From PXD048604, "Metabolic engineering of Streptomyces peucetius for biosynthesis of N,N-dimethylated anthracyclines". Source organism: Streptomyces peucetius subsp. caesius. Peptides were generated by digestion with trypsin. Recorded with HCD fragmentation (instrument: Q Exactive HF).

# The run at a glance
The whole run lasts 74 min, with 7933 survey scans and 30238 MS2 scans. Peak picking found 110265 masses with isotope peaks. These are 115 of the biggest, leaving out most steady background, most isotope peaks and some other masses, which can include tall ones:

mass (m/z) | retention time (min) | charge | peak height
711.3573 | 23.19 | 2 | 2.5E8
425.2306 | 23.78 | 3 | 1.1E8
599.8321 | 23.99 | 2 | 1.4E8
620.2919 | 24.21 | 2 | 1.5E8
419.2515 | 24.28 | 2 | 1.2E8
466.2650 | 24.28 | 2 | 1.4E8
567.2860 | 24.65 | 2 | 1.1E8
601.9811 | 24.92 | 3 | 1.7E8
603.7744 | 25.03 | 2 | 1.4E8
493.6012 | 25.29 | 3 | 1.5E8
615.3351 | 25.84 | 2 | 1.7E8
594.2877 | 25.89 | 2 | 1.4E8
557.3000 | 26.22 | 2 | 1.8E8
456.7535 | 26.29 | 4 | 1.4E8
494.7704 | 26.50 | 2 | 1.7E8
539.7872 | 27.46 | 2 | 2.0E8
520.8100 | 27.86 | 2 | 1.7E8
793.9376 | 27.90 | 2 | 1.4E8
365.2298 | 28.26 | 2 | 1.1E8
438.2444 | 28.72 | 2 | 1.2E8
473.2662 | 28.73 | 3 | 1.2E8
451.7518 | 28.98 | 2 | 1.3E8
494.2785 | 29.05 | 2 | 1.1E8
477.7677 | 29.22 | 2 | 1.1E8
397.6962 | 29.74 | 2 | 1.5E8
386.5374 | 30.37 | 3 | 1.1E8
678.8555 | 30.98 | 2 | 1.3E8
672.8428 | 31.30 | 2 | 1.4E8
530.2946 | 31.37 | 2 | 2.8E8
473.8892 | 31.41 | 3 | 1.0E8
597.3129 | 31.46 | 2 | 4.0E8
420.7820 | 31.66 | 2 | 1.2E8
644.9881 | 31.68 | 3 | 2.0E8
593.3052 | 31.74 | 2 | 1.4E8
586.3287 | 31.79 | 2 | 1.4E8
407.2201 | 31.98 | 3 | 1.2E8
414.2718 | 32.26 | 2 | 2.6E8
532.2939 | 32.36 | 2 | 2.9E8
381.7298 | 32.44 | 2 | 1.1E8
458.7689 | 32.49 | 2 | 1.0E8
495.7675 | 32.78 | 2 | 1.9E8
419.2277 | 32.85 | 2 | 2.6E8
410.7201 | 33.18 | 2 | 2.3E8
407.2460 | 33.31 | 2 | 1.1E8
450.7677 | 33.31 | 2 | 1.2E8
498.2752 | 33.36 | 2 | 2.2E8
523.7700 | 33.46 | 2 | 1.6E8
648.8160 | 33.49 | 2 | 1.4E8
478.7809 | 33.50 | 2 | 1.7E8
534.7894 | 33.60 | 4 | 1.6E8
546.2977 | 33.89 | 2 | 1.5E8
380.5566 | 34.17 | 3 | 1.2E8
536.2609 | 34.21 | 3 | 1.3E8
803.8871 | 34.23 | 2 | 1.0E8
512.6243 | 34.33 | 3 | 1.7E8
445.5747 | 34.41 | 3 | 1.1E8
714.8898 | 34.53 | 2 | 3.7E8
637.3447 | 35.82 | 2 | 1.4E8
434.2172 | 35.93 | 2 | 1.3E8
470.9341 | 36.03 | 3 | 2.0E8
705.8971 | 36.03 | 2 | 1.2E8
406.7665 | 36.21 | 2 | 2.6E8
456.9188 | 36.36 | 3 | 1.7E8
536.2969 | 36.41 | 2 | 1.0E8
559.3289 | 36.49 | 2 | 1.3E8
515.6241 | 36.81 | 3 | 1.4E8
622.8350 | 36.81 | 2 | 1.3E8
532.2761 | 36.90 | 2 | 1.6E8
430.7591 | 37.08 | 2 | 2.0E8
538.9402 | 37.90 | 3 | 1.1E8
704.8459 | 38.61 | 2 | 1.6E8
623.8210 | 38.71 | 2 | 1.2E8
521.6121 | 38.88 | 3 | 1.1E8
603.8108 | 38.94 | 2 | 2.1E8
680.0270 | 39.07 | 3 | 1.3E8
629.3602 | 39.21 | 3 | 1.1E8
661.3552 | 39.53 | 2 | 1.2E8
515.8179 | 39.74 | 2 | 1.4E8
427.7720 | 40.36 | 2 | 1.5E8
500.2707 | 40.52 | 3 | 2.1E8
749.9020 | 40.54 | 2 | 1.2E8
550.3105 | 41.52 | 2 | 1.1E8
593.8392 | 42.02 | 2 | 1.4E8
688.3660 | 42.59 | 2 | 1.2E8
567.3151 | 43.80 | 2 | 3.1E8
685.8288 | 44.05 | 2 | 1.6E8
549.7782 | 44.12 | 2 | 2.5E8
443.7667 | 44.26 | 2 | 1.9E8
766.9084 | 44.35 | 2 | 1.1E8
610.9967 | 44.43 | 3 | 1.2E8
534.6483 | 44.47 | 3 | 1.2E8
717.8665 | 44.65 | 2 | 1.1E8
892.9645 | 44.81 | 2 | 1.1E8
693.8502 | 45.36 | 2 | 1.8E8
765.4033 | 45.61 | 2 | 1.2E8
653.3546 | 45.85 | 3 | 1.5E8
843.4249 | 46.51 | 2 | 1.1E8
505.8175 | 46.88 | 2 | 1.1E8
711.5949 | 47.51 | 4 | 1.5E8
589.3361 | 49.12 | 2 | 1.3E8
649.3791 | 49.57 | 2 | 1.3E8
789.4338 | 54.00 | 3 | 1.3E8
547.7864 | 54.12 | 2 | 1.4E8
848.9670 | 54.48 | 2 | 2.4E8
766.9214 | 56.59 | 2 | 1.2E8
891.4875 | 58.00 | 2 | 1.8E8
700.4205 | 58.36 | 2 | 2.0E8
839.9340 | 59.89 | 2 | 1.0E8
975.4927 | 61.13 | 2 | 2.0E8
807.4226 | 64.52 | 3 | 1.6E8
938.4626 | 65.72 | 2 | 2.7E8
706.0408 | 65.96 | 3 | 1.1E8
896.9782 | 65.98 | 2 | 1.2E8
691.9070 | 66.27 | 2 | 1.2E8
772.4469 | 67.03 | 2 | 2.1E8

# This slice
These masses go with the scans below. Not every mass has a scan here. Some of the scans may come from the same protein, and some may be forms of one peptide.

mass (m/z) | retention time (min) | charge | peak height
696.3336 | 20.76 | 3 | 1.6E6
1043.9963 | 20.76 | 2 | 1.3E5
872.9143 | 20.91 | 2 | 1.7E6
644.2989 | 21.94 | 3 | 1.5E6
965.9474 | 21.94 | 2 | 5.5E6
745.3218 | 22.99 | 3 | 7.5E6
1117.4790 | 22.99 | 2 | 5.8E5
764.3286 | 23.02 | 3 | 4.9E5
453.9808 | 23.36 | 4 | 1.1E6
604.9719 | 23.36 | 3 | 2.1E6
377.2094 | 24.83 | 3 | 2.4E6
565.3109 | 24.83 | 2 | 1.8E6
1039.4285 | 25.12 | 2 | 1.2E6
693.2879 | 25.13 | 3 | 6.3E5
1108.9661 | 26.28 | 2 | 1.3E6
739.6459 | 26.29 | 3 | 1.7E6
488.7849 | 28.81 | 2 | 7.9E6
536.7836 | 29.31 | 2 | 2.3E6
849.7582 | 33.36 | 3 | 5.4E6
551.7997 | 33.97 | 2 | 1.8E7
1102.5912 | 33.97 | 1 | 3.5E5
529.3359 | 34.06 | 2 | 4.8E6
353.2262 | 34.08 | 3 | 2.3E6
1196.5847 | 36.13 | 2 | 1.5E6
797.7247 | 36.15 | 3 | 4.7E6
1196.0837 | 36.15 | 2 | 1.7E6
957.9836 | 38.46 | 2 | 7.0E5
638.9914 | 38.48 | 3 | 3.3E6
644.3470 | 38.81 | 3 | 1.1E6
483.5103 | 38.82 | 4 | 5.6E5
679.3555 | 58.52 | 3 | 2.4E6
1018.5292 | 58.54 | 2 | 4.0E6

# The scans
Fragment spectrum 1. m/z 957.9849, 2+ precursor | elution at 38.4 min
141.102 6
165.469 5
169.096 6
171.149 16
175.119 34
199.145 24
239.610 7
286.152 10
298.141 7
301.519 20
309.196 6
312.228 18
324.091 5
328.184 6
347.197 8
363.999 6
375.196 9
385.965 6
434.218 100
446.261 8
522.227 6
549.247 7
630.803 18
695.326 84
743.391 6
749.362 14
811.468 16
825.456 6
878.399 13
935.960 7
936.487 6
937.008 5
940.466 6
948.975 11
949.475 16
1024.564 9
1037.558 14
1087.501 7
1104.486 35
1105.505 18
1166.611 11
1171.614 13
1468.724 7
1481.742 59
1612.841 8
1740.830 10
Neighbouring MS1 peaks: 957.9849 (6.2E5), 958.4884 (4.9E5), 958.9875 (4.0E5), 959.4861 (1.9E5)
Peak labels: 175.119 y1 +R, 434.218 y3 +MQ, 549.247 y4 +D, 749.362 y6 +VT, 878.399 y7 +E, 1104.486 y9 +PE, 630.803 y10++ +R, 695.326 y11++ +E, 199.145 b2 +VV, 312.228 b3 +L, 811.468 b7, 1037.558 b9 +PE, 1166.611 b10 +E, 1481.742 b13 +VTD, 1740.830 b15 +MQ, 286.152 y2-NH3, 171.149 a2, 948.975 precursor-H2O++, 949.475 precursor-NH3++
Putative IDs:
#1 VVLVDERPEEVTDMQR (confident, 99%)
From: Transcription termination factor Rho (rho, A0ABY6IBZ3)

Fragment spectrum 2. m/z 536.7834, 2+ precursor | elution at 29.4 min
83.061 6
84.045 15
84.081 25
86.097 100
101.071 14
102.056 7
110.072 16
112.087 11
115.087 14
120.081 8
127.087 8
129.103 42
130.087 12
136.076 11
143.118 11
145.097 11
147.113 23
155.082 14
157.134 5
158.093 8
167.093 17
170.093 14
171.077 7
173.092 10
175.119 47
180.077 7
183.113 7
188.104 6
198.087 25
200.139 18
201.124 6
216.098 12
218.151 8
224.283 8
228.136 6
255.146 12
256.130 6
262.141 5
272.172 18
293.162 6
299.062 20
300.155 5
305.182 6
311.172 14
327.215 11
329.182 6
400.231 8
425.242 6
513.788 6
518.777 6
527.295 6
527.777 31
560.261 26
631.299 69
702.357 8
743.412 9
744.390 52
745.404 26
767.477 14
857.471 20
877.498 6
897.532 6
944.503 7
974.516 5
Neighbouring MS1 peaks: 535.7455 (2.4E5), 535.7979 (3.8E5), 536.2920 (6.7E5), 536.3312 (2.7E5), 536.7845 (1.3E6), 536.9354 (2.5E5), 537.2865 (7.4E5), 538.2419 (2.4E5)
Peak labels: 175.119 y1 +R, 272.172 y2 +P, 400.231 y3 +Q, 560.261 y4 +C[+57.0215], 631.299 y5 +A, 744.390 y6 +L, 857.471 y7 +L, 944.503 y8 +S, 216.098 b2 +QS, 329.182 b3 +L, 158.093 y1-NH3, 255.146 y2-NH3, 198.087 b2-H2O, 311.172 b3-H2O, 425.242 b4-NH3, 101.071 a1, 188.104 a2, 527.777 precursor-H2O++, 183.113 internal SL-H2O, 201.124 internal SL, 84.045 imm Q-NH3, 86.097 imm L/I, 112.087 imm R-NH3
Putative IDs:
#1 QSLLAC[+57.0215]QPR (confident, 99%)

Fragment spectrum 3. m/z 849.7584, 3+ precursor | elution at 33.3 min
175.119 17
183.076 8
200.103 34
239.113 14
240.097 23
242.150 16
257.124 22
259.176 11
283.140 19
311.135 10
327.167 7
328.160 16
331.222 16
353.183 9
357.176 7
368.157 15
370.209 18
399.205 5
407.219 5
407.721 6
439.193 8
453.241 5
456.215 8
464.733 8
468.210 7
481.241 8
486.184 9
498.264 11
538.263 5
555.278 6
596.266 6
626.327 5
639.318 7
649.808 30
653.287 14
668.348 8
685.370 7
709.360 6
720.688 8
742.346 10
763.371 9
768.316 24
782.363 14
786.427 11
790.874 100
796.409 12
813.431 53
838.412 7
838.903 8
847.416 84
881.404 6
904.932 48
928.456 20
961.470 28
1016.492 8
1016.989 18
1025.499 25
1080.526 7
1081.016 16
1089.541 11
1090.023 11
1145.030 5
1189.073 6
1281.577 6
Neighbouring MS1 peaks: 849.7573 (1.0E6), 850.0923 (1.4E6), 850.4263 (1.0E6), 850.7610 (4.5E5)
Peak labels: 175.119 y1 +R, 331.222 y2 +R, 685.370 y6, 813.431 y7 +Q, 407.219 y7++, 928.456 y8 +D, 464.733 y8++, 649.808 y12++, 742.346 y14++ +GQ, 790.874 y15++ +P, 847.416 y16++ +I, 904.932 y17++ +D, 961.470 y18++ +I, 1025.499 y19++ +Q, 1089.541 y20++ +Q, 1189.073 y22++ +AQ, 242.150 b3 +AVA, 370.209 b4 +Q, 498.264 b5 +Q, 626.327 b6 +Q, 668.348 y6-NH3, 796.409 y7-NH3, 456.215 y8-NH3++, 1281.577 y12-NH3, 782.363 y15-NH3++, 838.412 y16-H2O++, 838.903 y16-NH3++, 1016.492 y19-H2O++, 1016.989 y19-NH3++, 1080.526 y20-H2O++, 1081.016 y20-NH3++, 353.183 b4-NH3, 481.241 b5-NH3, 200.103 internal AQ, 257.124 internal QQ, 283.140 internal PGQ, 328.160 internal AQQ, 357.176 internal QID, 486.184 internal PASDD, 538.263 internal PGQPAS, 407.721 y7++ isotope
Putative IDs:
#1 AVAQQQIDIPGQPASDDQPAGERR (confident, 99%)
From: Transcription termination factor Rho (rho, A0ABY6IBZ3)

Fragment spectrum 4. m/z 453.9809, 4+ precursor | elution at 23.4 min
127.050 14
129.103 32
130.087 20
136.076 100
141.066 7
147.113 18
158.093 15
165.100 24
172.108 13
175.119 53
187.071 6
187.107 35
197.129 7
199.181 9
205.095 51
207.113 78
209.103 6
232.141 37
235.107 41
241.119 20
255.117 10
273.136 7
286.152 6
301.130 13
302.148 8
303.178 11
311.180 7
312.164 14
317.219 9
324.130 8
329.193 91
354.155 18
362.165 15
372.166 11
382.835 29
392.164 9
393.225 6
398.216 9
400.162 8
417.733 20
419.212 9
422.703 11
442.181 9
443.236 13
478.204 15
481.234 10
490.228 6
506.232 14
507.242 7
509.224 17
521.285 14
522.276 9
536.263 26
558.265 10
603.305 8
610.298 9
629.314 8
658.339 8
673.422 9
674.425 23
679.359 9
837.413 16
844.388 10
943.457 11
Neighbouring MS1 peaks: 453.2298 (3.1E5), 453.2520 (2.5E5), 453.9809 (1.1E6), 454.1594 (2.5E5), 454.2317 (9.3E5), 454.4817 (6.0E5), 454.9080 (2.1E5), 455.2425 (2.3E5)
Peak labels: 175.119 y1 +R, 232.141 y2 +G, 329.193 y3 +P, 165.100 y3++, 443.236 y4 +N, 558.265 y5 +D, 235.107 b2 +AY, 844.388 b8, 422.703 b8++, 943.457 b9 +V, 536.263 b10++ +Q, 419.212 b12+++ +IA, 158.093 y1-NH3, 311.180 y3-H2O, 312.164 y3-NH3, 207.113 a2, 187.071 internal AD, 136.076 imm Y
Putative IDs:
#1 AYADKTGHVQIADNPGR (confident, 99%)

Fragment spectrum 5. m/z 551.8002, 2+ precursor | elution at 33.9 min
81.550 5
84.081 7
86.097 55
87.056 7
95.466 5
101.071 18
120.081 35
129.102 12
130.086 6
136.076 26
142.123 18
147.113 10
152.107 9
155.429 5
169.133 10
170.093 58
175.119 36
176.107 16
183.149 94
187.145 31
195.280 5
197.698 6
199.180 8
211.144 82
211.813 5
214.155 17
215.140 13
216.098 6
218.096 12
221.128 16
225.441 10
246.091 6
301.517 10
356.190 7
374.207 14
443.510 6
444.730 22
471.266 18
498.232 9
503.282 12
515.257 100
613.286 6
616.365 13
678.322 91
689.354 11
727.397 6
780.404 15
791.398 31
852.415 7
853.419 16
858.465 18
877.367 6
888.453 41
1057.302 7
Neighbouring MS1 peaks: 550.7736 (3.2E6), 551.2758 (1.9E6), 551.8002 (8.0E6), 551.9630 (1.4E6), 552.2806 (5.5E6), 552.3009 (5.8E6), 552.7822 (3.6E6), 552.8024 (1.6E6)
Peak labels: 175.119 y1 +R, 515.257 y4 +PQD, 678.322 y5 +Y, 791.398 y6 +L, 888.453 y7 +P, 444.730 y7++, 215.140 b2 +LT, 498.232 y4-NH3, 187.145 a2, 183.149 internal PL-CO, 211.144 internal PL, 374.207 internal PLY, 86.097 imm L/I, 101.071 imm Q, 136.076 imm Y
Putative IDs:
#1 LTPLYPQDR (confident, 99%)
From: Transcription termination factor Rho (rho, A0ABY6IBZ3)

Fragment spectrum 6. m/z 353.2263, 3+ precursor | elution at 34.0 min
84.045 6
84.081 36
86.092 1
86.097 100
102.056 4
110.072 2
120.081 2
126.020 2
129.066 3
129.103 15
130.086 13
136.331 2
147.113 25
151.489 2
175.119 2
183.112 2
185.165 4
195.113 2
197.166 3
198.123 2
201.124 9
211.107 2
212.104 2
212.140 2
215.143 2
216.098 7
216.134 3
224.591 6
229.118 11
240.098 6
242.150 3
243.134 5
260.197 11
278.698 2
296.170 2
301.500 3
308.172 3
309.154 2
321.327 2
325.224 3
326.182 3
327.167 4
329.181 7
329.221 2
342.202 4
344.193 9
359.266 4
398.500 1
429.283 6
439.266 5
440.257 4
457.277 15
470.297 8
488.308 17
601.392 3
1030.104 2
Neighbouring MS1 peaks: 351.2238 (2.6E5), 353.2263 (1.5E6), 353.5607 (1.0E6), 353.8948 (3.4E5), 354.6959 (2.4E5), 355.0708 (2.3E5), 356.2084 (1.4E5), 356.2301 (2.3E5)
Peak labels: 147.113 y1 +K, 260.197 y2 +I, 359.266 y3 +V, 488.308 y4 +E, 601.392 y5 +I, 216.134 b2 +KS, 344.193 b3 +Q, 457.277 b4 +L, 129.103 y1-H2O, 130.086 y1-NH3, 470.297 y4-H2O, 198.123 b2-H2O, 326.182 b3-H2O, 327.167 b3-NH3, 439.266 b4-H2O, 429.283 a4, 201.124 internal EV-CO, 211.107 internal EV-H2O, 216.098 internal SQ, 229.118 internal EV, 242.150 internal QL, 243.134 internal IE, 329.181 internal SQL, 342.202 internal IEV, 84.045 imm E-H2O, 84.081 imm K-NH3, 86.097 imm L/I, 102.056 imm E
Putative IDs:
#1 KSQLIEVIK (confident, 99%)
From: Transcription termination factor Rho (rho, A0ABY6IBZ3)

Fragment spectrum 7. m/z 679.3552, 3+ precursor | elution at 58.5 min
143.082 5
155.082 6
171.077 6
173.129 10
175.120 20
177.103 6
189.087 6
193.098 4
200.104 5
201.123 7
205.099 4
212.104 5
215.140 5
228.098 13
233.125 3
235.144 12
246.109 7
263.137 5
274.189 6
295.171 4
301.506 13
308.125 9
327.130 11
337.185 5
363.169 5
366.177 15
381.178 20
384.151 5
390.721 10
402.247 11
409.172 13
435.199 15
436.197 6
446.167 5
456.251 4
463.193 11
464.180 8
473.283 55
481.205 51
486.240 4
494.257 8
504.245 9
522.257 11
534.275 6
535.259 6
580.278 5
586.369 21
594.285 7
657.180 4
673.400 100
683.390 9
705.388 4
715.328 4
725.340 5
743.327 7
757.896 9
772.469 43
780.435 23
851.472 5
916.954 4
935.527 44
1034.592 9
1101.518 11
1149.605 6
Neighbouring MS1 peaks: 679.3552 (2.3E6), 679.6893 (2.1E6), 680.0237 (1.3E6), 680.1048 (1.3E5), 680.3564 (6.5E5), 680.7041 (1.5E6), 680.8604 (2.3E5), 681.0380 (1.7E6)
Peak labels: 175.120 y1 +R, 274.189 y2 +V, 402.247 y3 +Q, 473.283 y4 +A, 586.369 y5 +L, 673.400 y6 +S, 772.469 y7 +V, 935.527 y8 +Y, 1034.592 y9 +V, 757.896 y14++, 189.087 b2 +TS, 246.109 b3 +G, 409.172 b4 +Y, 522.257 b5 +L, 1101.518 b11, 456.251 y4-NH3, 171.077 b2-H2O, 228.098 b3-H2O, 504.245 b5-H2O, 381.178 a4, 155.082 internal PG, 173.129 internal SL-CO, 200.104 internal AQ, 201.123 internal SL, 212.104 internal PN, 235.144 internal VY-CO, 263.137 internal VY, 308.125 internal SGY, 327.130 internal PND, 366.177 internal PGPN, 384.151 internal GPND, 481.205 internal PGPND
Putative IDs:
#1 TSGYLPGPNDVYVSLAQVR (confident, 99%)
From: Transcription termination factor Rho (rho, A0ABY6IBZ3)

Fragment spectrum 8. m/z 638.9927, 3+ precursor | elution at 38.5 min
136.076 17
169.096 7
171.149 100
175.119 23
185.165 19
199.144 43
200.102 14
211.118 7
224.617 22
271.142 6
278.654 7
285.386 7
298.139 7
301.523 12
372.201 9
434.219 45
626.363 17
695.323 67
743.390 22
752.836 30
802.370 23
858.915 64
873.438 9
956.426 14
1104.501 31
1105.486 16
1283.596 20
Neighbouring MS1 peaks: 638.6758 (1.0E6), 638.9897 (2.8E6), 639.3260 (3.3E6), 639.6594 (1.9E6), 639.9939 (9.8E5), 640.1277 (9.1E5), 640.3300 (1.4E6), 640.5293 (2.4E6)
Same neutral mass as scan 1, in a different charge state and at about the same time. Recurring here: that scan's b2, y1, y3, y9 and y11++.
Peak labels: 175.119 y1 +R, 434.219 y3 +MQ, 1104.501 y9, 695.323 y11++ +ER, 752.836 y12++ +D, 802.370 y13++ +V, 858.915 y14++ +L, 199.144 b2 +VV, 171.149 a2
Putative IDs:
#1 VVLVDERPEEVTDMQR (probable, 90%)
From: Transcription termination factor Rho (rho, A0ABY6IBZ3)

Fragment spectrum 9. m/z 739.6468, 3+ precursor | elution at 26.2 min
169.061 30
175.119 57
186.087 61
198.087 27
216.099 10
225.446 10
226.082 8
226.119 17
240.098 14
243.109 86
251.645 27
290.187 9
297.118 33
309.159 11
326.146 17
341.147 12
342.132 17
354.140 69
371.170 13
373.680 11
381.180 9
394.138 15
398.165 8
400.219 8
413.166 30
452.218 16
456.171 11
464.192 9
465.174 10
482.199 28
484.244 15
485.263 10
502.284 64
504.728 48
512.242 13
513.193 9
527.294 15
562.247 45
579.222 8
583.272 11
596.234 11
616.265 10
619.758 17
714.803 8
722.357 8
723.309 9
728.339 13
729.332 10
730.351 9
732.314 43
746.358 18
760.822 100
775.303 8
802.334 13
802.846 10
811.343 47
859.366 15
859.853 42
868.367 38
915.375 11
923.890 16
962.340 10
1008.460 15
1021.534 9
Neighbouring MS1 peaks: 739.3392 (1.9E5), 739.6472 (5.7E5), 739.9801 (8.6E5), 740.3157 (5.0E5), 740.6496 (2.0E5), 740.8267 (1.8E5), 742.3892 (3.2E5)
Peak labels: 175.119 y1 +R, 502.284 y5, 251.645 y5++, 309.159 y6++ +D, 746.358 y7 +E, 373.680 y7++, 504.728 y9++ +FD, 562.247 y10++ +D, 619.758 y11++ +D, 732.314 y13++ +PQ, 760.822 y14++ +G, 811.343 y15++ +T, 868.367 y16++ +N, 169.061 b2 +[-17.0265]-QG, 226.082 b3 +G, 354.140 b4 +Q, 482.199 b5 +Q, 728.339 y7-H2O, 729.332 y7-NH3, 723.309 y13-H2O++, 802.334 y15-H2O++, 859.366 y16-H2O++, 859.853 y16-NH3++, 923.890 y17-NH3++, 464.192 b5-H2O, 465.174 b5-NH3, 579.222 b6-NH3, 198.087 a3, 326.146 a4, 186.087 internal GQ, 216.099 internal NT, 226.119 internal PQ, 243.109 internal QN, 341.147 internal PQD, 371.170 internal QQN, 398.165 internal GPQD, 456.171 internal PQDD
Putative IDs:
#1 [-17.0265]-QGGQQNTGPQDDFDEDGGGRR (confident, 99%)
From: Transcription termination factor Rho (rho, A0ABY6IBZ3)

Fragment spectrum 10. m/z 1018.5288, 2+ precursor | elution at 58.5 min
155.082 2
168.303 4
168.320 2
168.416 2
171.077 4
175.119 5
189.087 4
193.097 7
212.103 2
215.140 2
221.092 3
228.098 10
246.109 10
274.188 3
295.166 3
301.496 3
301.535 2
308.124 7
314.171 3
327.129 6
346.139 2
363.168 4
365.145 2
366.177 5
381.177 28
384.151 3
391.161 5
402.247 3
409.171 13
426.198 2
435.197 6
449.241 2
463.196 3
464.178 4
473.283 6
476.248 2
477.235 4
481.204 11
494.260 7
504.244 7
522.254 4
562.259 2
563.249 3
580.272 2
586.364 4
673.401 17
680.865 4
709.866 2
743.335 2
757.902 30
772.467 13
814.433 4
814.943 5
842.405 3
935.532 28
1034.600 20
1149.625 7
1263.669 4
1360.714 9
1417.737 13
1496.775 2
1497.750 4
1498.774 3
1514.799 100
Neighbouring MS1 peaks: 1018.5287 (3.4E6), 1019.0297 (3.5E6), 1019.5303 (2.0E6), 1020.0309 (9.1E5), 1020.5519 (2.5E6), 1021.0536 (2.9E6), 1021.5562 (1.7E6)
Same neutral mass as scan 7, in a different charge state and at about the same time. Recurring here: scan 7's y3, y4, y5, y6, y7, y8, y9 and y14++.
Peak labels: 175.119 y1 +R, 274.188 y2 +V, 402.247 y3 +Q, 473.283 y4 +A, 586.364 y5 +L, 673.401 y6 +S, 772.467 y7 +V, 935.532 y8 +Y, 1034.600 y9 +V, 1149.625 y10 +D, 1263.669 y11 +N, 1360.714 y12 +P, 680.865 y12++, 1417.737 y13 +G, 1514.799 y14 +P, 757.902 y14++, 189.087 b2 +TS, 246.109 b3 +G, 409.171 b4 +Y, 522.254 b5 +L, 1496.775 y14-H2O, 171.077 b2-H2O, 228.098 b3-H2O, 391.161 b4-H2O, 504.244 b5-H2O, 381.177 a4, 494.260 a5, 155.082 internal PG, 193.097 internal GY-CO, 212.103 internal PN, 221.092 internal GY, 308.124 internal SGY, 327.129 internal PND, 366.177 internal PGPN, 384.151 internal GPND, 426.198 internal PNDV, 449.241 internal VYVS, 477.235 internal DVYV, 481.204 internal PGPND, 580.272 internal PGPNDV
Putative IDs:
#1 TSGYLPGPNDVYVSLAQVR (confident, 99%)
From: Transcription termination factor Rho (rho, A0ABY6IBZ3)

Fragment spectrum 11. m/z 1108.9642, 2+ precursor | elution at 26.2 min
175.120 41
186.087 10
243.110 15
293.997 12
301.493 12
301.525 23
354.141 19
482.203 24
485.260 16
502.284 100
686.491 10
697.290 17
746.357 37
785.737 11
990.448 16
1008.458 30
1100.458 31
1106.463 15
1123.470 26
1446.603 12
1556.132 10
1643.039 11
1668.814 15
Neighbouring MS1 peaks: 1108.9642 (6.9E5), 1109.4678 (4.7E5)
The same neutral mass as scan 9, in a different charge state and at about the same time. The peaks in common include scan 9's b4, b5, y1, y5 and y7.
Peak labels: 175.120 y1 +R, 502.284 y5, 746.357 y7 +ED, 1008.458 y9 +FD, 1123.470 y10 +D, 354.141 b4, 482.203 b5 +Q, 697.290 b7 +NT, 485.260 y5-NH3, 990.448 y9-H2O, 1106.463 y10-NH3, 1446.603 y13-NH3, 1100.458 precursor-NH3++, 186.087 internal GQ, 243.110 internal QN
Putative IDs:
#1 [-17.0265]-QGGQQNTGPQDDFDEDGGGRR (probable, 90%)
From: Transcription termination factor Rho (rho, A0ABY6IBZ3)

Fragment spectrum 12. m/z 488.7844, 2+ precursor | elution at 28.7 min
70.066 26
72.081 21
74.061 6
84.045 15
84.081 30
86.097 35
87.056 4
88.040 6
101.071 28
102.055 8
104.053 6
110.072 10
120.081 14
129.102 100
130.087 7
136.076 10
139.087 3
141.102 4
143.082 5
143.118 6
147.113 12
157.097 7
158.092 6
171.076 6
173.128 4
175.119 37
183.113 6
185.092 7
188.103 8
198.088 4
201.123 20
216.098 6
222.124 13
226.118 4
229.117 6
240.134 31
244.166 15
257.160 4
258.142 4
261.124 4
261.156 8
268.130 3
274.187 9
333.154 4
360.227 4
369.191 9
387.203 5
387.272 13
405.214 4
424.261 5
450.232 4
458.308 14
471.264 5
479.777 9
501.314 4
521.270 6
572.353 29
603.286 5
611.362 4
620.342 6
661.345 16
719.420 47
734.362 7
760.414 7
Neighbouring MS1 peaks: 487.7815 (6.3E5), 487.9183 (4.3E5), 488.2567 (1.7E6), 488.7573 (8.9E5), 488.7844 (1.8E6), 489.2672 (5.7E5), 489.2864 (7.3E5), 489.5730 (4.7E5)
Peak labels: 175.119 y1 +R, 274.187 y2 +V, 387.272 y3 +L, 458.308 y4 +A, 572.353 y5 +N, 719.420 y6 +F, 424.261 y7++ +K, 258.142 b2 +EK, 405.214 b3 +F, 158.092 y1-NH3, 257.160 y2-NH3, 240.134 b2-H2O, 387.203 b3-H2O, 102.055 a1, 479.777 precursor-H2O++, 333.154 internal FNA, 72.081 imm V, 84.045 imm E-H2O, 84.081 imm K-NH3, 86.097 imm L/I, 87.056 imm N, 120.081 imm F
Putative IDs:
#1 EKFNALVR (confident, 99%)
From: Transcription termination factor Rho (rho, A0ABY6IBZ3)

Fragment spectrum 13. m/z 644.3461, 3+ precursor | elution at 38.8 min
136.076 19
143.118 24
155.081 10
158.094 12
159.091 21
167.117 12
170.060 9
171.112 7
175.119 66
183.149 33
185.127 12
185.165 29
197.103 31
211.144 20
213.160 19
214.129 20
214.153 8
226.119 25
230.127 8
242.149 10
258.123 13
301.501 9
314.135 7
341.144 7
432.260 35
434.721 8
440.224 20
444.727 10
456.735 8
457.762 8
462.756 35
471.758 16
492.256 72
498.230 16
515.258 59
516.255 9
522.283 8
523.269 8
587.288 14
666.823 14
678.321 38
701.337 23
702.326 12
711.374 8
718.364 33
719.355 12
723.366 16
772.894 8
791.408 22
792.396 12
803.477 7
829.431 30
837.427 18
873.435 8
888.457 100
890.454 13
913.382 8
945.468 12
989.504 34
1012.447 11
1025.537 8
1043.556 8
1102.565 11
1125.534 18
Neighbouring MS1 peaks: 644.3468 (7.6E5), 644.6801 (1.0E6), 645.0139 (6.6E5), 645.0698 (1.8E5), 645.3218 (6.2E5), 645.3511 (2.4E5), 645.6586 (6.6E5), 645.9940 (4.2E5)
Compared with scan 5, the neutral mass is about 828.43 Da heavier. The peaks in common include scan 5's y1, y4, y5, y6, y7 and y7++. Moved by the same mass: that scan's b2 to 1043.556 (b9 here).
Peak labels: 175.119 y1 +R, 515.258 y4 +PQD, 678.321 y5 +Y, 791.408 y6 +L, 888.457 y7 +P, 444.727 y7++, 989.504 y8 +T, 214.129 b2 +GR, 440.224 b4 +PE, 587.288 b5 +F, 701.337 b6 +N, 829.431 b7 +K, 471.758 b8++ +L, 1043.556 b9 +T, 522.283 b9++, 158.094 y1-NH3, 498.230 y4-NH3, 197.103 b2-NH3, 462.756 b8-H2O++, 1025.537 b9-H2O, 183.149 internal PL-CO, 211.144 internal PL, 226.119 internal PQ, 341.144 internal PQD, 136.076 imm Y
Putative IDs:
#1 GRPEFNKLTPLYPQDR (confident, 99%)
From: Transcription termination factor Rho (rho, A0ABY6IBZ3)

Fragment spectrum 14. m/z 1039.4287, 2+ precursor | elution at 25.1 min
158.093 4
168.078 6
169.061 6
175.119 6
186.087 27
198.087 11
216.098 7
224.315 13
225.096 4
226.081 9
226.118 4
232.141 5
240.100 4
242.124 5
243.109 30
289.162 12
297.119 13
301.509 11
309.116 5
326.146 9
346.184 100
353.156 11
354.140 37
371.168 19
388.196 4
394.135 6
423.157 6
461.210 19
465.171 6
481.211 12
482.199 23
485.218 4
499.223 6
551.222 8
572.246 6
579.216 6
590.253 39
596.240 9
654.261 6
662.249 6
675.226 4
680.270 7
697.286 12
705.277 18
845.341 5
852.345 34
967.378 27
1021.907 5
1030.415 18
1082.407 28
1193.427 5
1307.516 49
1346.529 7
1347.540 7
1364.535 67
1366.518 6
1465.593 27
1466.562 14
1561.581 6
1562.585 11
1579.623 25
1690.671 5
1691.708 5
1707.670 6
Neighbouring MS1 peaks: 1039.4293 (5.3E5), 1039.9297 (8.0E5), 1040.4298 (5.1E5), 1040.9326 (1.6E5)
Peak labels: 175.119 y1 +R, 232.141 y2 +G, 289.162 y3 +G, 346.184 y4 +G, 461.210 y5 +D, 590.253 y6 +E, 705.277 y7 +D, 852.345 y8 +F, 967.378 y9 +D, 1082.407 y10 +D, 1307.516 y12 +PQ, 654.261 y12++, 1364.535 y13 +G, 1465.593 y14 +T, 1579.623 y15 +N, 1707.670 y16 +Q, 186.087 b2 +QG, 243.109 b3 +G, 371.168 b4 +Q, 499.223 b5 +Q, 572.246 y6-H2O, 1193.427 y11-NH3, 1346.529 y13-H2O, 1562.585 y15-NH3, 1690.671 y16-NH3, 845.341 y16-H2O++, 168.078 b2-H2O, 169.061 b2-NH3, 225.096 b3-H2O, 226.081 b3-NH3, 353.156 b4-H2O, 354.140 b4-NH3, 481.211 b5-H2O, 482.199 b5-NH3, 596.240 b6-NH3, 697.286 b7-NH3, 158.093 a2, 1030.415 precursor-H2O++, 198.087 internal NT-H2O, 216.098 internal NT, 226.118 internal PQ, 1347.540 y13-H2O isotope
Putative IDs:
#1 QGGQQNTGPQDDFDEDGGGR (confident, 99%)
From: Transcription termination factor Rho (rho, A0ABY6IBZ3)

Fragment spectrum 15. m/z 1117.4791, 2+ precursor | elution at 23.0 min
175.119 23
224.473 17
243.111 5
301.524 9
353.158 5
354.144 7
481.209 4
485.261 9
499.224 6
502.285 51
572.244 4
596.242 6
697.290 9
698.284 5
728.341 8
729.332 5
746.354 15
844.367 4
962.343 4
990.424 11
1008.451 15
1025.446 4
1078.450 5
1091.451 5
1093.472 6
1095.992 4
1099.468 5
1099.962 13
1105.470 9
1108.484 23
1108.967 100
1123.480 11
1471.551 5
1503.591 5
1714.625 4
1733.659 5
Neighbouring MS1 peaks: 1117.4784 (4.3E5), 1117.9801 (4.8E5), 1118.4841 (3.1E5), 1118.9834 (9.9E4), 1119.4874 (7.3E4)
Against scan 9, this peptide measures about 17.03 Da heavier. The peaks in common include that scan's y1, y5 and y7. Moved by the same mass: that scan's b3 to 243.111, b5 to 499.224.
Peak labels: 175.119 y1 +R, 502.285 y5, 746.354 y7 +ED, 1008.451 y9 +FD, 1123.480 y10 +D, 243.111 b3 +QGG, 499.224 b5 +QQ, 485.261 y5-NH3, 728.341 y7-H2O, 729.332 y7-NH3, 1105.470 y10-H2O, 353.158 b4-H2O, 354.144 b4-NH3, 596.242 b6-NH3, 697.290 b7-NH3, 1093.472 b11-H2O, 1108.967 precursor-NH3++
Putative IDs:
#1 QGGQQNTGPQDDFDEDGGGRR (probable, 90%)
From: Transcription termination factor Rho (rho, A0ABY6IBZ3)

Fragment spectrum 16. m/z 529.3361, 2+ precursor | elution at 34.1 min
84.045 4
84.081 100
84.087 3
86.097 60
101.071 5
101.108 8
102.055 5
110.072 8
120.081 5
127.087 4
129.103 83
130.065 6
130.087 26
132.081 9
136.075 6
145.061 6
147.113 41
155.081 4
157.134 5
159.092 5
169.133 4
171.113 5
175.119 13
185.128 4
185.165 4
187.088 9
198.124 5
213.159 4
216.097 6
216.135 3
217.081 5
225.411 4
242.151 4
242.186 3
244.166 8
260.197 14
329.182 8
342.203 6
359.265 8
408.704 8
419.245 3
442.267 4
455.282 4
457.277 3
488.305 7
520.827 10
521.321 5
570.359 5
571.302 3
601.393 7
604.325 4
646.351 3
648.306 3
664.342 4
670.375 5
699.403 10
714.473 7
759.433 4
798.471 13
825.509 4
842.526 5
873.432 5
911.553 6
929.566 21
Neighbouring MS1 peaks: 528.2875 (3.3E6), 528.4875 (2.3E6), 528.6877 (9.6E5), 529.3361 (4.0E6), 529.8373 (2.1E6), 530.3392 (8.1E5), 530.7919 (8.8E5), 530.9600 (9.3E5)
Same neutral mass as scan 6, at another charge and at about the same time. Recurring here: that scan's b2, b4, y1, y2, y3, y4 and y5.
Peak labels: 147.113 y1 +K, 260.197 y2 +I, 359.265 y3 +V, 488.305 y4 +E, 601.393 y5 +I, 714.473 y6 +L, 842.526 y7 +Q, 929.566 y8 +S, 216.135 b2 +KS, 457.277 b4 +QL, 570.359 b5 +I, 699.403 b6 +E, 798.471 b7 +V, 911.553 b8 +I, 129.103 y1-H2O, 130.087 y1-NH3, 242.186 y2-H2O, 825.509 y7-NH3, 198.124 b2-H2O, 101.108 a1, 520.827 precursor-NH3++, 329.182 internal SQL, 342.203 internal IEV, 442.267 internal SQLI, 84.045 imm E-H2O, 84.081 imm K-NH3, 86.097 imm L/I, 101.071 imm Q, 102.055 imm E
Putative IDs:
#1 KSQLIEVIK (confident, 99%)
From: Transcription termination factor Rho (rho, A0ABY6IBZ3)

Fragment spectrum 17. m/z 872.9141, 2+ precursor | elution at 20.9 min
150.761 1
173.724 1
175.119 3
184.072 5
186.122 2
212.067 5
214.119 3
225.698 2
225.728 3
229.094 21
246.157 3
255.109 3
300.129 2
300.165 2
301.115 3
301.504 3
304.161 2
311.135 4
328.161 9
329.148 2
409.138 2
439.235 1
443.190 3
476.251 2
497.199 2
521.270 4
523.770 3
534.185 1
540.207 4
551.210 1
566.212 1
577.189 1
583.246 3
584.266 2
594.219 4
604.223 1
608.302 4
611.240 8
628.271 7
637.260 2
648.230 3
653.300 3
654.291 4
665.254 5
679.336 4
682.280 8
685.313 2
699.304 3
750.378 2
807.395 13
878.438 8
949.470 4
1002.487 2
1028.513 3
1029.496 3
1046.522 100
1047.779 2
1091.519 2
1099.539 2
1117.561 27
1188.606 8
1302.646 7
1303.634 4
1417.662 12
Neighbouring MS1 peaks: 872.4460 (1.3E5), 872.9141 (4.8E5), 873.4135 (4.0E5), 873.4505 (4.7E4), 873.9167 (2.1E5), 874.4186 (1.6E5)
Peak labels: 175.119 y1 +R, 521.270 y5, 608.302 y6 +S, 679.336 y7 +A, 750.378 y8 +A, 807.395 y9 +G, 878.438 y10 +A, 949.470 y11 +A, 1046.522 y12 +P, 523.770 y12++, 1117.561 y13 +A, 1188.606 y14 +A, 1302.646 y15 +N, 1417.662 y16 +D, 229.094 b2 +NN, 328.161 b3 +V, 443.190 b4 +D, 628.271 b6 +NA, 699.304 b7 +A, 1028.513 y12-H2O, 1029.496 y12-NH3, 1099.539 y13-H2O, 212.067 b2-NH3, 311.135 b3-NH3, 540.207 b5-NH3, 611.240 b6-NH3, 682.280 b7-NH3, 300.165 a3, 186.122 internal NV-CO, 214.119 internal NV, 301.115 internal DNA, 329.148 internal NVD
Putative IDs:
#1 NNVDNAAPAAGAASGTTSR (confident, 99%)
From: Transcription termination factor Rho (rho, A0ABY6IBZ3)

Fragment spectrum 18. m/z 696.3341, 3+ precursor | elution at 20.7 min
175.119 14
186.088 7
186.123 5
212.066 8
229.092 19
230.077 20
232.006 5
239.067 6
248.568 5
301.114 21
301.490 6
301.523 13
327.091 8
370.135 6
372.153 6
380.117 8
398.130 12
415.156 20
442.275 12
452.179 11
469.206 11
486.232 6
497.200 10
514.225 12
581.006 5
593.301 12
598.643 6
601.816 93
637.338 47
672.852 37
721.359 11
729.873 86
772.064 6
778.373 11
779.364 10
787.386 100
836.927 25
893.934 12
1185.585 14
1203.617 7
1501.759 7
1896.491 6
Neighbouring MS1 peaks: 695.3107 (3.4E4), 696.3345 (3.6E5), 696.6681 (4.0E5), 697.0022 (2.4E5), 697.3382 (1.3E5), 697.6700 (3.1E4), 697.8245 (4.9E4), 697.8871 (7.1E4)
Peak labels: 175.119 y1 +R, 601.816 y13++, 637.338 y14++ +A, 672.852 y15++ +A, 729.873 y16++ +N, 787.386 y17++ +D, 836.927 y18++ +V, 301.114 b3 +ADN, 415.156 b4 +N, 514.225 b5 +V, 1185.585 y13-NH3, 593.301 y13-NH3++, 721.359 y16-NH3++, 398.130 b4-NH3, 497.200 b5-NH3, 486.232 a5, 186.088 internal NA, 229.092 internal NN, 230.077 internal DN, 372.153 internal DNAA
Putative IDs:
#1 ADNNVDNAAPAAGAASGTTSRR (probable, 90%)
From: Transcription termination factor Rho (rho, A0ABY6IBZ3)

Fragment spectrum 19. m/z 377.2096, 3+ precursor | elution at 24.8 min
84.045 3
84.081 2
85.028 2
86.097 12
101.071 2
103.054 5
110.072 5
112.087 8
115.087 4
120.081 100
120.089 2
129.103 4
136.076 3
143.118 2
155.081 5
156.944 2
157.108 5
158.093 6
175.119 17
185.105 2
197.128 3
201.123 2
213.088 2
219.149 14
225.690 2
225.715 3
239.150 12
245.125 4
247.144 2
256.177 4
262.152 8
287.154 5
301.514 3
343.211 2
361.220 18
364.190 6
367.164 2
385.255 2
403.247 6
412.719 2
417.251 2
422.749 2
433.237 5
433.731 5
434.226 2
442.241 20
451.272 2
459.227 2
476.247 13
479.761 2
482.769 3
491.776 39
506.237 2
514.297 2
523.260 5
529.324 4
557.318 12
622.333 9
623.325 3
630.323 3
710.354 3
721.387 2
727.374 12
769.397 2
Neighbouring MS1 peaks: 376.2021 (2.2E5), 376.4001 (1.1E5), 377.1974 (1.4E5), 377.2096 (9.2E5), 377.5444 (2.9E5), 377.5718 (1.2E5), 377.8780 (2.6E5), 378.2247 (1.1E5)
Peak labels: 175.119 y1 +R, 262.152 y2 +S, 361.220 y3 +V, 476.247 y4 +D, 287.154 y5++ +P, 630.323 y6 +G, 727.374 y7 +P, 364.190 y7++, 442.241 y8++ +R, 491.776 y9++ +V, 247.144 b2 +FV, 403.247 b3 +R, 557.318 b5 +PG, 769.397 b7 +PD, 157.108 y1-H2O, 158.093 y1-NH3, 245.125 y2-NH3, 343.211 y3-H2O, 710.354 y7-NH3, 433.237 y8-H2O++, 433.731 y8-NH3++, 482.769 y9-H2O++, 219.149 a2, 529.324 a5, 155.081 internal PG, 213.088 internal PD, 256.177 internal VR, 367.164 internal PGPD, 112.087 imm R-NH3, 120.081 imm F
Putative IDs:
#1 FVRPGPDVSR (confident, 99%)

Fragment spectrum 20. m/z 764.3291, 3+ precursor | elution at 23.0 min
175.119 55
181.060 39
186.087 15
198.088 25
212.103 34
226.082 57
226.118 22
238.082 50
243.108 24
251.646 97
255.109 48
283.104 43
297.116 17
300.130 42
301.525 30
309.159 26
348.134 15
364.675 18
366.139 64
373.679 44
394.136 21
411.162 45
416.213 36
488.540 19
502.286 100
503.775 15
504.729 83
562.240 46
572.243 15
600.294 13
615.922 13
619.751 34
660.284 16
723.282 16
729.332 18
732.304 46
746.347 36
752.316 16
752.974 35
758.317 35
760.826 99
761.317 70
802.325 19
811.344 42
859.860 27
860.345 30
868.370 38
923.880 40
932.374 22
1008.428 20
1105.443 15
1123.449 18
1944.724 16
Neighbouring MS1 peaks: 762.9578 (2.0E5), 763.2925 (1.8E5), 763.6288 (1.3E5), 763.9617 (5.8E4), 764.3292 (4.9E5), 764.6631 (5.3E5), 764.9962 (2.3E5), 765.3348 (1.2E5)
Relative to scan 15, this peptide measures about 57.02 Da heavier. Recurring here: scan 15's y1, y5 and y7. Shifted by that mass: that scan's b3 to 300.130.
Peak labels: 175.119 y1 +R, 502.286 y5, 251.646 y5++, 309.159 y6++ +D, 746.347 y7 +E, 373.679 y7++, 504.729 y9++ +FD, 562.240 y10++ +D, 619.751 y11++ +D, 732.304 y13++ +PQ, 760.826 y14++ +G, 811.344 y15++ +T, 868.370 y16++ +N, 186.087 b1 +[+57.0215]-Q, 243.108 b2 +G, 300.130 b3 +G, 600.294 y6-NH3, 729.332 y7-NH3, 364.675 y7-H2O++, 752.316 y14-NH3++, 859.860 y16-NH3++, 923.880 y17-NH3++, 226.082 b2-NH3, 283.104 b3-NH3, 411.162 b4-NH3, 758.317 precursor-H2O+++, 226.118 internal PQ
Putative IDs:
#1 [+57.0215]-QGGQQNTGPQDDFDEDGGGRR (probable, 90%)
From: Transcription termination factor Rho (rho, A0ABY6IBZ3)

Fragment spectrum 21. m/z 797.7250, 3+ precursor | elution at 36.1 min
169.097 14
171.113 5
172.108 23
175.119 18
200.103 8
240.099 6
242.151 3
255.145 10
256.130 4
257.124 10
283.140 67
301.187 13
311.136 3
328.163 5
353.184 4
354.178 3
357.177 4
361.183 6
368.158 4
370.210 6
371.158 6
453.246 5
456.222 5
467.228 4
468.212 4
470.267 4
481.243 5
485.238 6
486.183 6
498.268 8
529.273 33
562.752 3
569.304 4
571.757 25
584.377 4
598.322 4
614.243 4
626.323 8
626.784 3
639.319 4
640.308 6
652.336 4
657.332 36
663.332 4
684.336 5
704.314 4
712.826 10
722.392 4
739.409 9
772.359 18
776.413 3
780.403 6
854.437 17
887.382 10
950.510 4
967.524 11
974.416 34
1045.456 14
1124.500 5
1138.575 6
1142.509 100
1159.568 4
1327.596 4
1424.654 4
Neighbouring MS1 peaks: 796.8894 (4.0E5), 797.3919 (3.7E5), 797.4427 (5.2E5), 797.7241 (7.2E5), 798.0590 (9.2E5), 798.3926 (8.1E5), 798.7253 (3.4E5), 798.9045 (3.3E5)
Relative to scan 3, the neutral mass is about 156.10 Da lighter. The peaks in common include scan 3's b3, b4, b5, b6 and y1. Shifted by that mass, divided by the ion's charge: scan 3's y6 to 529.273 (y5 here), y7 to 657.332 (y6 here), y8 to 772.359 (y7 here), y12++ to 571.757 (y11++ here), y15++ to 712.826 (y14++ here).
Peak labels: 175.119 y1 +R, 361.183 y3 +GE, 529.273 y5 +PA, 657.332 y6 +Q, 772.359 y7 +D, 887.382 y8 +D, 974.416 y9 +S, 1045.456 y10 +A, 1142.509 y11 +P, 571.757 y11++, 1327.596 y13 +GQ, 1424.654 y14 +P, 712.826 y14++, 171.113 b2 +AV, 242.151 b3 +A, 370.210 b4 +Q, 498.268 b5 +Q, 626.323 b6 +Q, 739.409 b7 +I, 854.437 b8 +D, 967.524 b9 +I, 639.319 y6-H2O, 640.308 y6-NH3, 1124.500 y11-H2O, 562.752 y11-H2O++, 626.784 y12-H2O++, 704.314 y14-NH3++, 353.184 b4-NH3, 481.243 b5-NH3, 722.392 b7-NH3, 169.097 internal PA, 172.108 internal AQ-CO, 200.103 internal AQ, 256.130 internal PAS, 257.124 internal QQ, 283.140 internal PGQ, 328.163 internal AQQ, 354.178 internal GQPA, 357.177 internal QID, 371.158 internal PASD, 456.222 internal AQQQ, 485.238 internal QQID, 486.183 internal PASDD, 614.243 internal PASDDQ
Putative IDs:
#1 AVAQQQIDIPGQPASDDQPAGER (confident, 99%)
From: Transcription termination factor Rho (rho, A0ABY6IBZ3)

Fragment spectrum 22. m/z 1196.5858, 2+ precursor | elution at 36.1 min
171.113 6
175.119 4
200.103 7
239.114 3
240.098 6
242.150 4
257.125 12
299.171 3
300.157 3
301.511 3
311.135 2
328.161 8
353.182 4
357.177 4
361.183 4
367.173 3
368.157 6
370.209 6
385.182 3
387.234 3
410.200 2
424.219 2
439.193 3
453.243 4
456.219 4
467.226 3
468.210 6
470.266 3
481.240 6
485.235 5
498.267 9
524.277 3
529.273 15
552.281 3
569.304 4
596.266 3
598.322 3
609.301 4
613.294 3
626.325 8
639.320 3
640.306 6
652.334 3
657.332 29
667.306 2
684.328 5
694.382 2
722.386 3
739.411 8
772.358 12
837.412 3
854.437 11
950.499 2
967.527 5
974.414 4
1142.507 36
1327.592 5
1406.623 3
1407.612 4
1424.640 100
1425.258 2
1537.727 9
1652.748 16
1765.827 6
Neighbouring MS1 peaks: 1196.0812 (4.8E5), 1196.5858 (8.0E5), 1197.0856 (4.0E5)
Peak labels: 175.119 y1 +R, 361.183 y3 +GE, 529.273 y5 +PA, 657.332 y6 +Q, 772.358 y7 +D, 974.414 y9 +SD, 1142.507 y11 +PA, 1327.592 y13 +GQ, 1424.640 y14 +P, 1537.727 y15 +I, 1652.748 y16 +D, 1765.827 y17 +I, 171.113 b2 +AV, 242.150 b3 +A, 370.209 b4 +Q, 498.267 b5 +Q, 626.325 b6 +Q, 739.411 b7 +I, 854.437 b8 +D, 967.527 b9 +I, 639.320 y6-H2O, 640.306 y6-NH3, 1406.623 y14-H2O, 1407.612 y14-NH3, 353.182 b4-NH3, 481.240 b5-NH3, 609.301 b6-NH3, 722.386 b7-NH3, 837.412 b8-NH3, 950.499 b9-NH3, 200.103 internal AQ, 257.125 internal QQ, 299.171 internal VAQ, 328.161 internal AQQ, 357.177 internal QID, 385.182 internal QQQ, 456.219 internal AQQQ, 485.235 internal QQID
Putative IDs:
#1 AVAQQQIDIPGQPASDDQPAGER as its M+1 isotope (confident, 99%)
From: Transcription termination factor Rho (rho, A0ABY6IBZ3)

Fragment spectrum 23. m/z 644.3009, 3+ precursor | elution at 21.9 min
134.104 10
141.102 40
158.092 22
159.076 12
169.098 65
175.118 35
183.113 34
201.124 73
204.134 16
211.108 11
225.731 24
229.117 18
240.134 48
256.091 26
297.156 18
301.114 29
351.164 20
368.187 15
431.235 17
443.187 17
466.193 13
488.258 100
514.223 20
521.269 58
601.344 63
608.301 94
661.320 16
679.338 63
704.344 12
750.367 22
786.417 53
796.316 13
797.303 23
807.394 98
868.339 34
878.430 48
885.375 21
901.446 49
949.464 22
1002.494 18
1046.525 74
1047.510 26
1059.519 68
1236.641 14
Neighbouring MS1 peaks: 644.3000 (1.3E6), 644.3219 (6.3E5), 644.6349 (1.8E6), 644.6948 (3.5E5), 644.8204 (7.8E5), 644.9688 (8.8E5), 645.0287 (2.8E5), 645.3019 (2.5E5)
Against scan 18, this peptide measures about 156.10 Da lighter. Shared peaks include that scan's b3, b5 and y1.
Peak labels: 175.118 y1 +R, 521.269 y5, 608.301 y6 +S, 679.338 y7 +A, 750.367 y8 +A, 807.394 y9 +G, 878.430 y10 +A, 949.464 y11 +A, 1046.525 y12 +P, 301.114 b3 +ADN, 514.223 b5 +NV, 885.375 b9, 158.092 y1-NH3, 661.320 y7-H2O, 796.316 b8-H2O, 797.303 b8-NH3, 868.339 b9-NH3, 159.076 a2, 141.102 internal AP-CO, 169.098 internal AP, 240.134 internal AAP, 297.156 internal PAAG, 443.187 internal DNNV
Putative IDs:
#1 ADNNVDNAAPAAGAASGTTSR (confident, 99%)
From: Transcription termination factor Rho (rho, A0ABY6IBZ3)

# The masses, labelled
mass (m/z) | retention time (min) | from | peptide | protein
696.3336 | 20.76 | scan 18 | ADNNVDNAAPAAGAASGTTSRR | rho
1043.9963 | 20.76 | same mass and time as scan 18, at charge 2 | ADNNVDNAAPAAGAASGTTSRR | rho
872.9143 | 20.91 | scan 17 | NNVDNAAPAAGAASGTTSR | rho
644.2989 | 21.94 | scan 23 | ADNNVDNAAPAAGAASGTTSR | rho
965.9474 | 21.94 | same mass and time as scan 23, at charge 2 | ADNNVDNAAPAAGAASGTTSR | rho
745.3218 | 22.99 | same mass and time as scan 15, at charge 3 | QGGQQNTGPQDDFDEDGGGRR | rho
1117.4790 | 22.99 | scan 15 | QGGQQNTGPQDDFDEDGGGRR | rho
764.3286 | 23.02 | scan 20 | [+57.0215]-QGGQQNTGPQDDFDEDGGGRR | rho
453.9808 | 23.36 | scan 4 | AYADKTGHVQIADNPGR | -
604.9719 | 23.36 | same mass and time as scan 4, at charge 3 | AYADKTGHVQIADNPGR | -
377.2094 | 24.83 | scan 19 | FVRPGPDVSR | -
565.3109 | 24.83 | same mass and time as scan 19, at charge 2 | FVRPGPDVSR | -
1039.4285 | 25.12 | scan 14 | QGGQQNTGPQDDFDEDGGGR | rho
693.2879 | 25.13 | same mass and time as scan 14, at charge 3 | QGGQQNTGPQDDFDEDGGGR | rho
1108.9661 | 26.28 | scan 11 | [-17.0265]-QGGQQNTGPQDDFDEDGGGRR | rho
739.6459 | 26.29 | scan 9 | [-17.0265]-QGGQQNTGPQDDFDEDGGGRR | rho
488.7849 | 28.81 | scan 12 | EKFNALVR | rho
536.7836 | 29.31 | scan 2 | QSLLAC[+57.0215]QPR | -
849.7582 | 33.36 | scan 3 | AVAQQQIDIPGQPASDDQPAGERR | rho
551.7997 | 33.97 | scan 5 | LTPLYPQDR | rho
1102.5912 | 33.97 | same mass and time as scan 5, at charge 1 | LTPLYPQDR | rho
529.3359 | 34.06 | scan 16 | KSQLIEVIK | rho
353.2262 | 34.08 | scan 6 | KSQLIEVIK | rho
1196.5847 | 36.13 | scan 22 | AVAQQQIDIPGQPASDDQPAGER as its M+1 isotope | rho
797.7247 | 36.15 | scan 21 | AVAQQQIDIPGQPASDDQPAGER | rho
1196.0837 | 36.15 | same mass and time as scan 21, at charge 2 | AVAQQQIDIPGQPASDDQPAGER | rho
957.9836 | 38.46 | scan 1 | VVLVDERPEEVTDMQR | rho
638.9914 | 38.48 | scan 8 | VVLVDERPEEVTDMQR | rho
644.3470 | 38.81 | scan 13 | GRPEFNKLTPLYPQDR | rho
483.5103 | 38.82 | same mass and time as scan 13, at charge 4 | GRPEFNKLTPLYPQDR | rho
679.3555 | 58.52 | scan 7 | TSGYLPGPNDVYVSLAQVR | rho
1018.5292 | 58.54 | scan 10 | TSGYLPGPNDVYVSLAQVR | rho

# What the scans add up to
- Scans 1, 3, 5, 6, 7, 8, 9, 10, 11, 12, 13, 14, 15, 16, 17, 18, 20, 21, 22 and 23: 13 peptides of Transcription termination factor Rho (rho, A0ABY6IBZ3). These scans cover residues 12-33, 65-73, 133-156, 258-278, 327-345, 369-376, 390-405 and 464-479 of its 686 residues.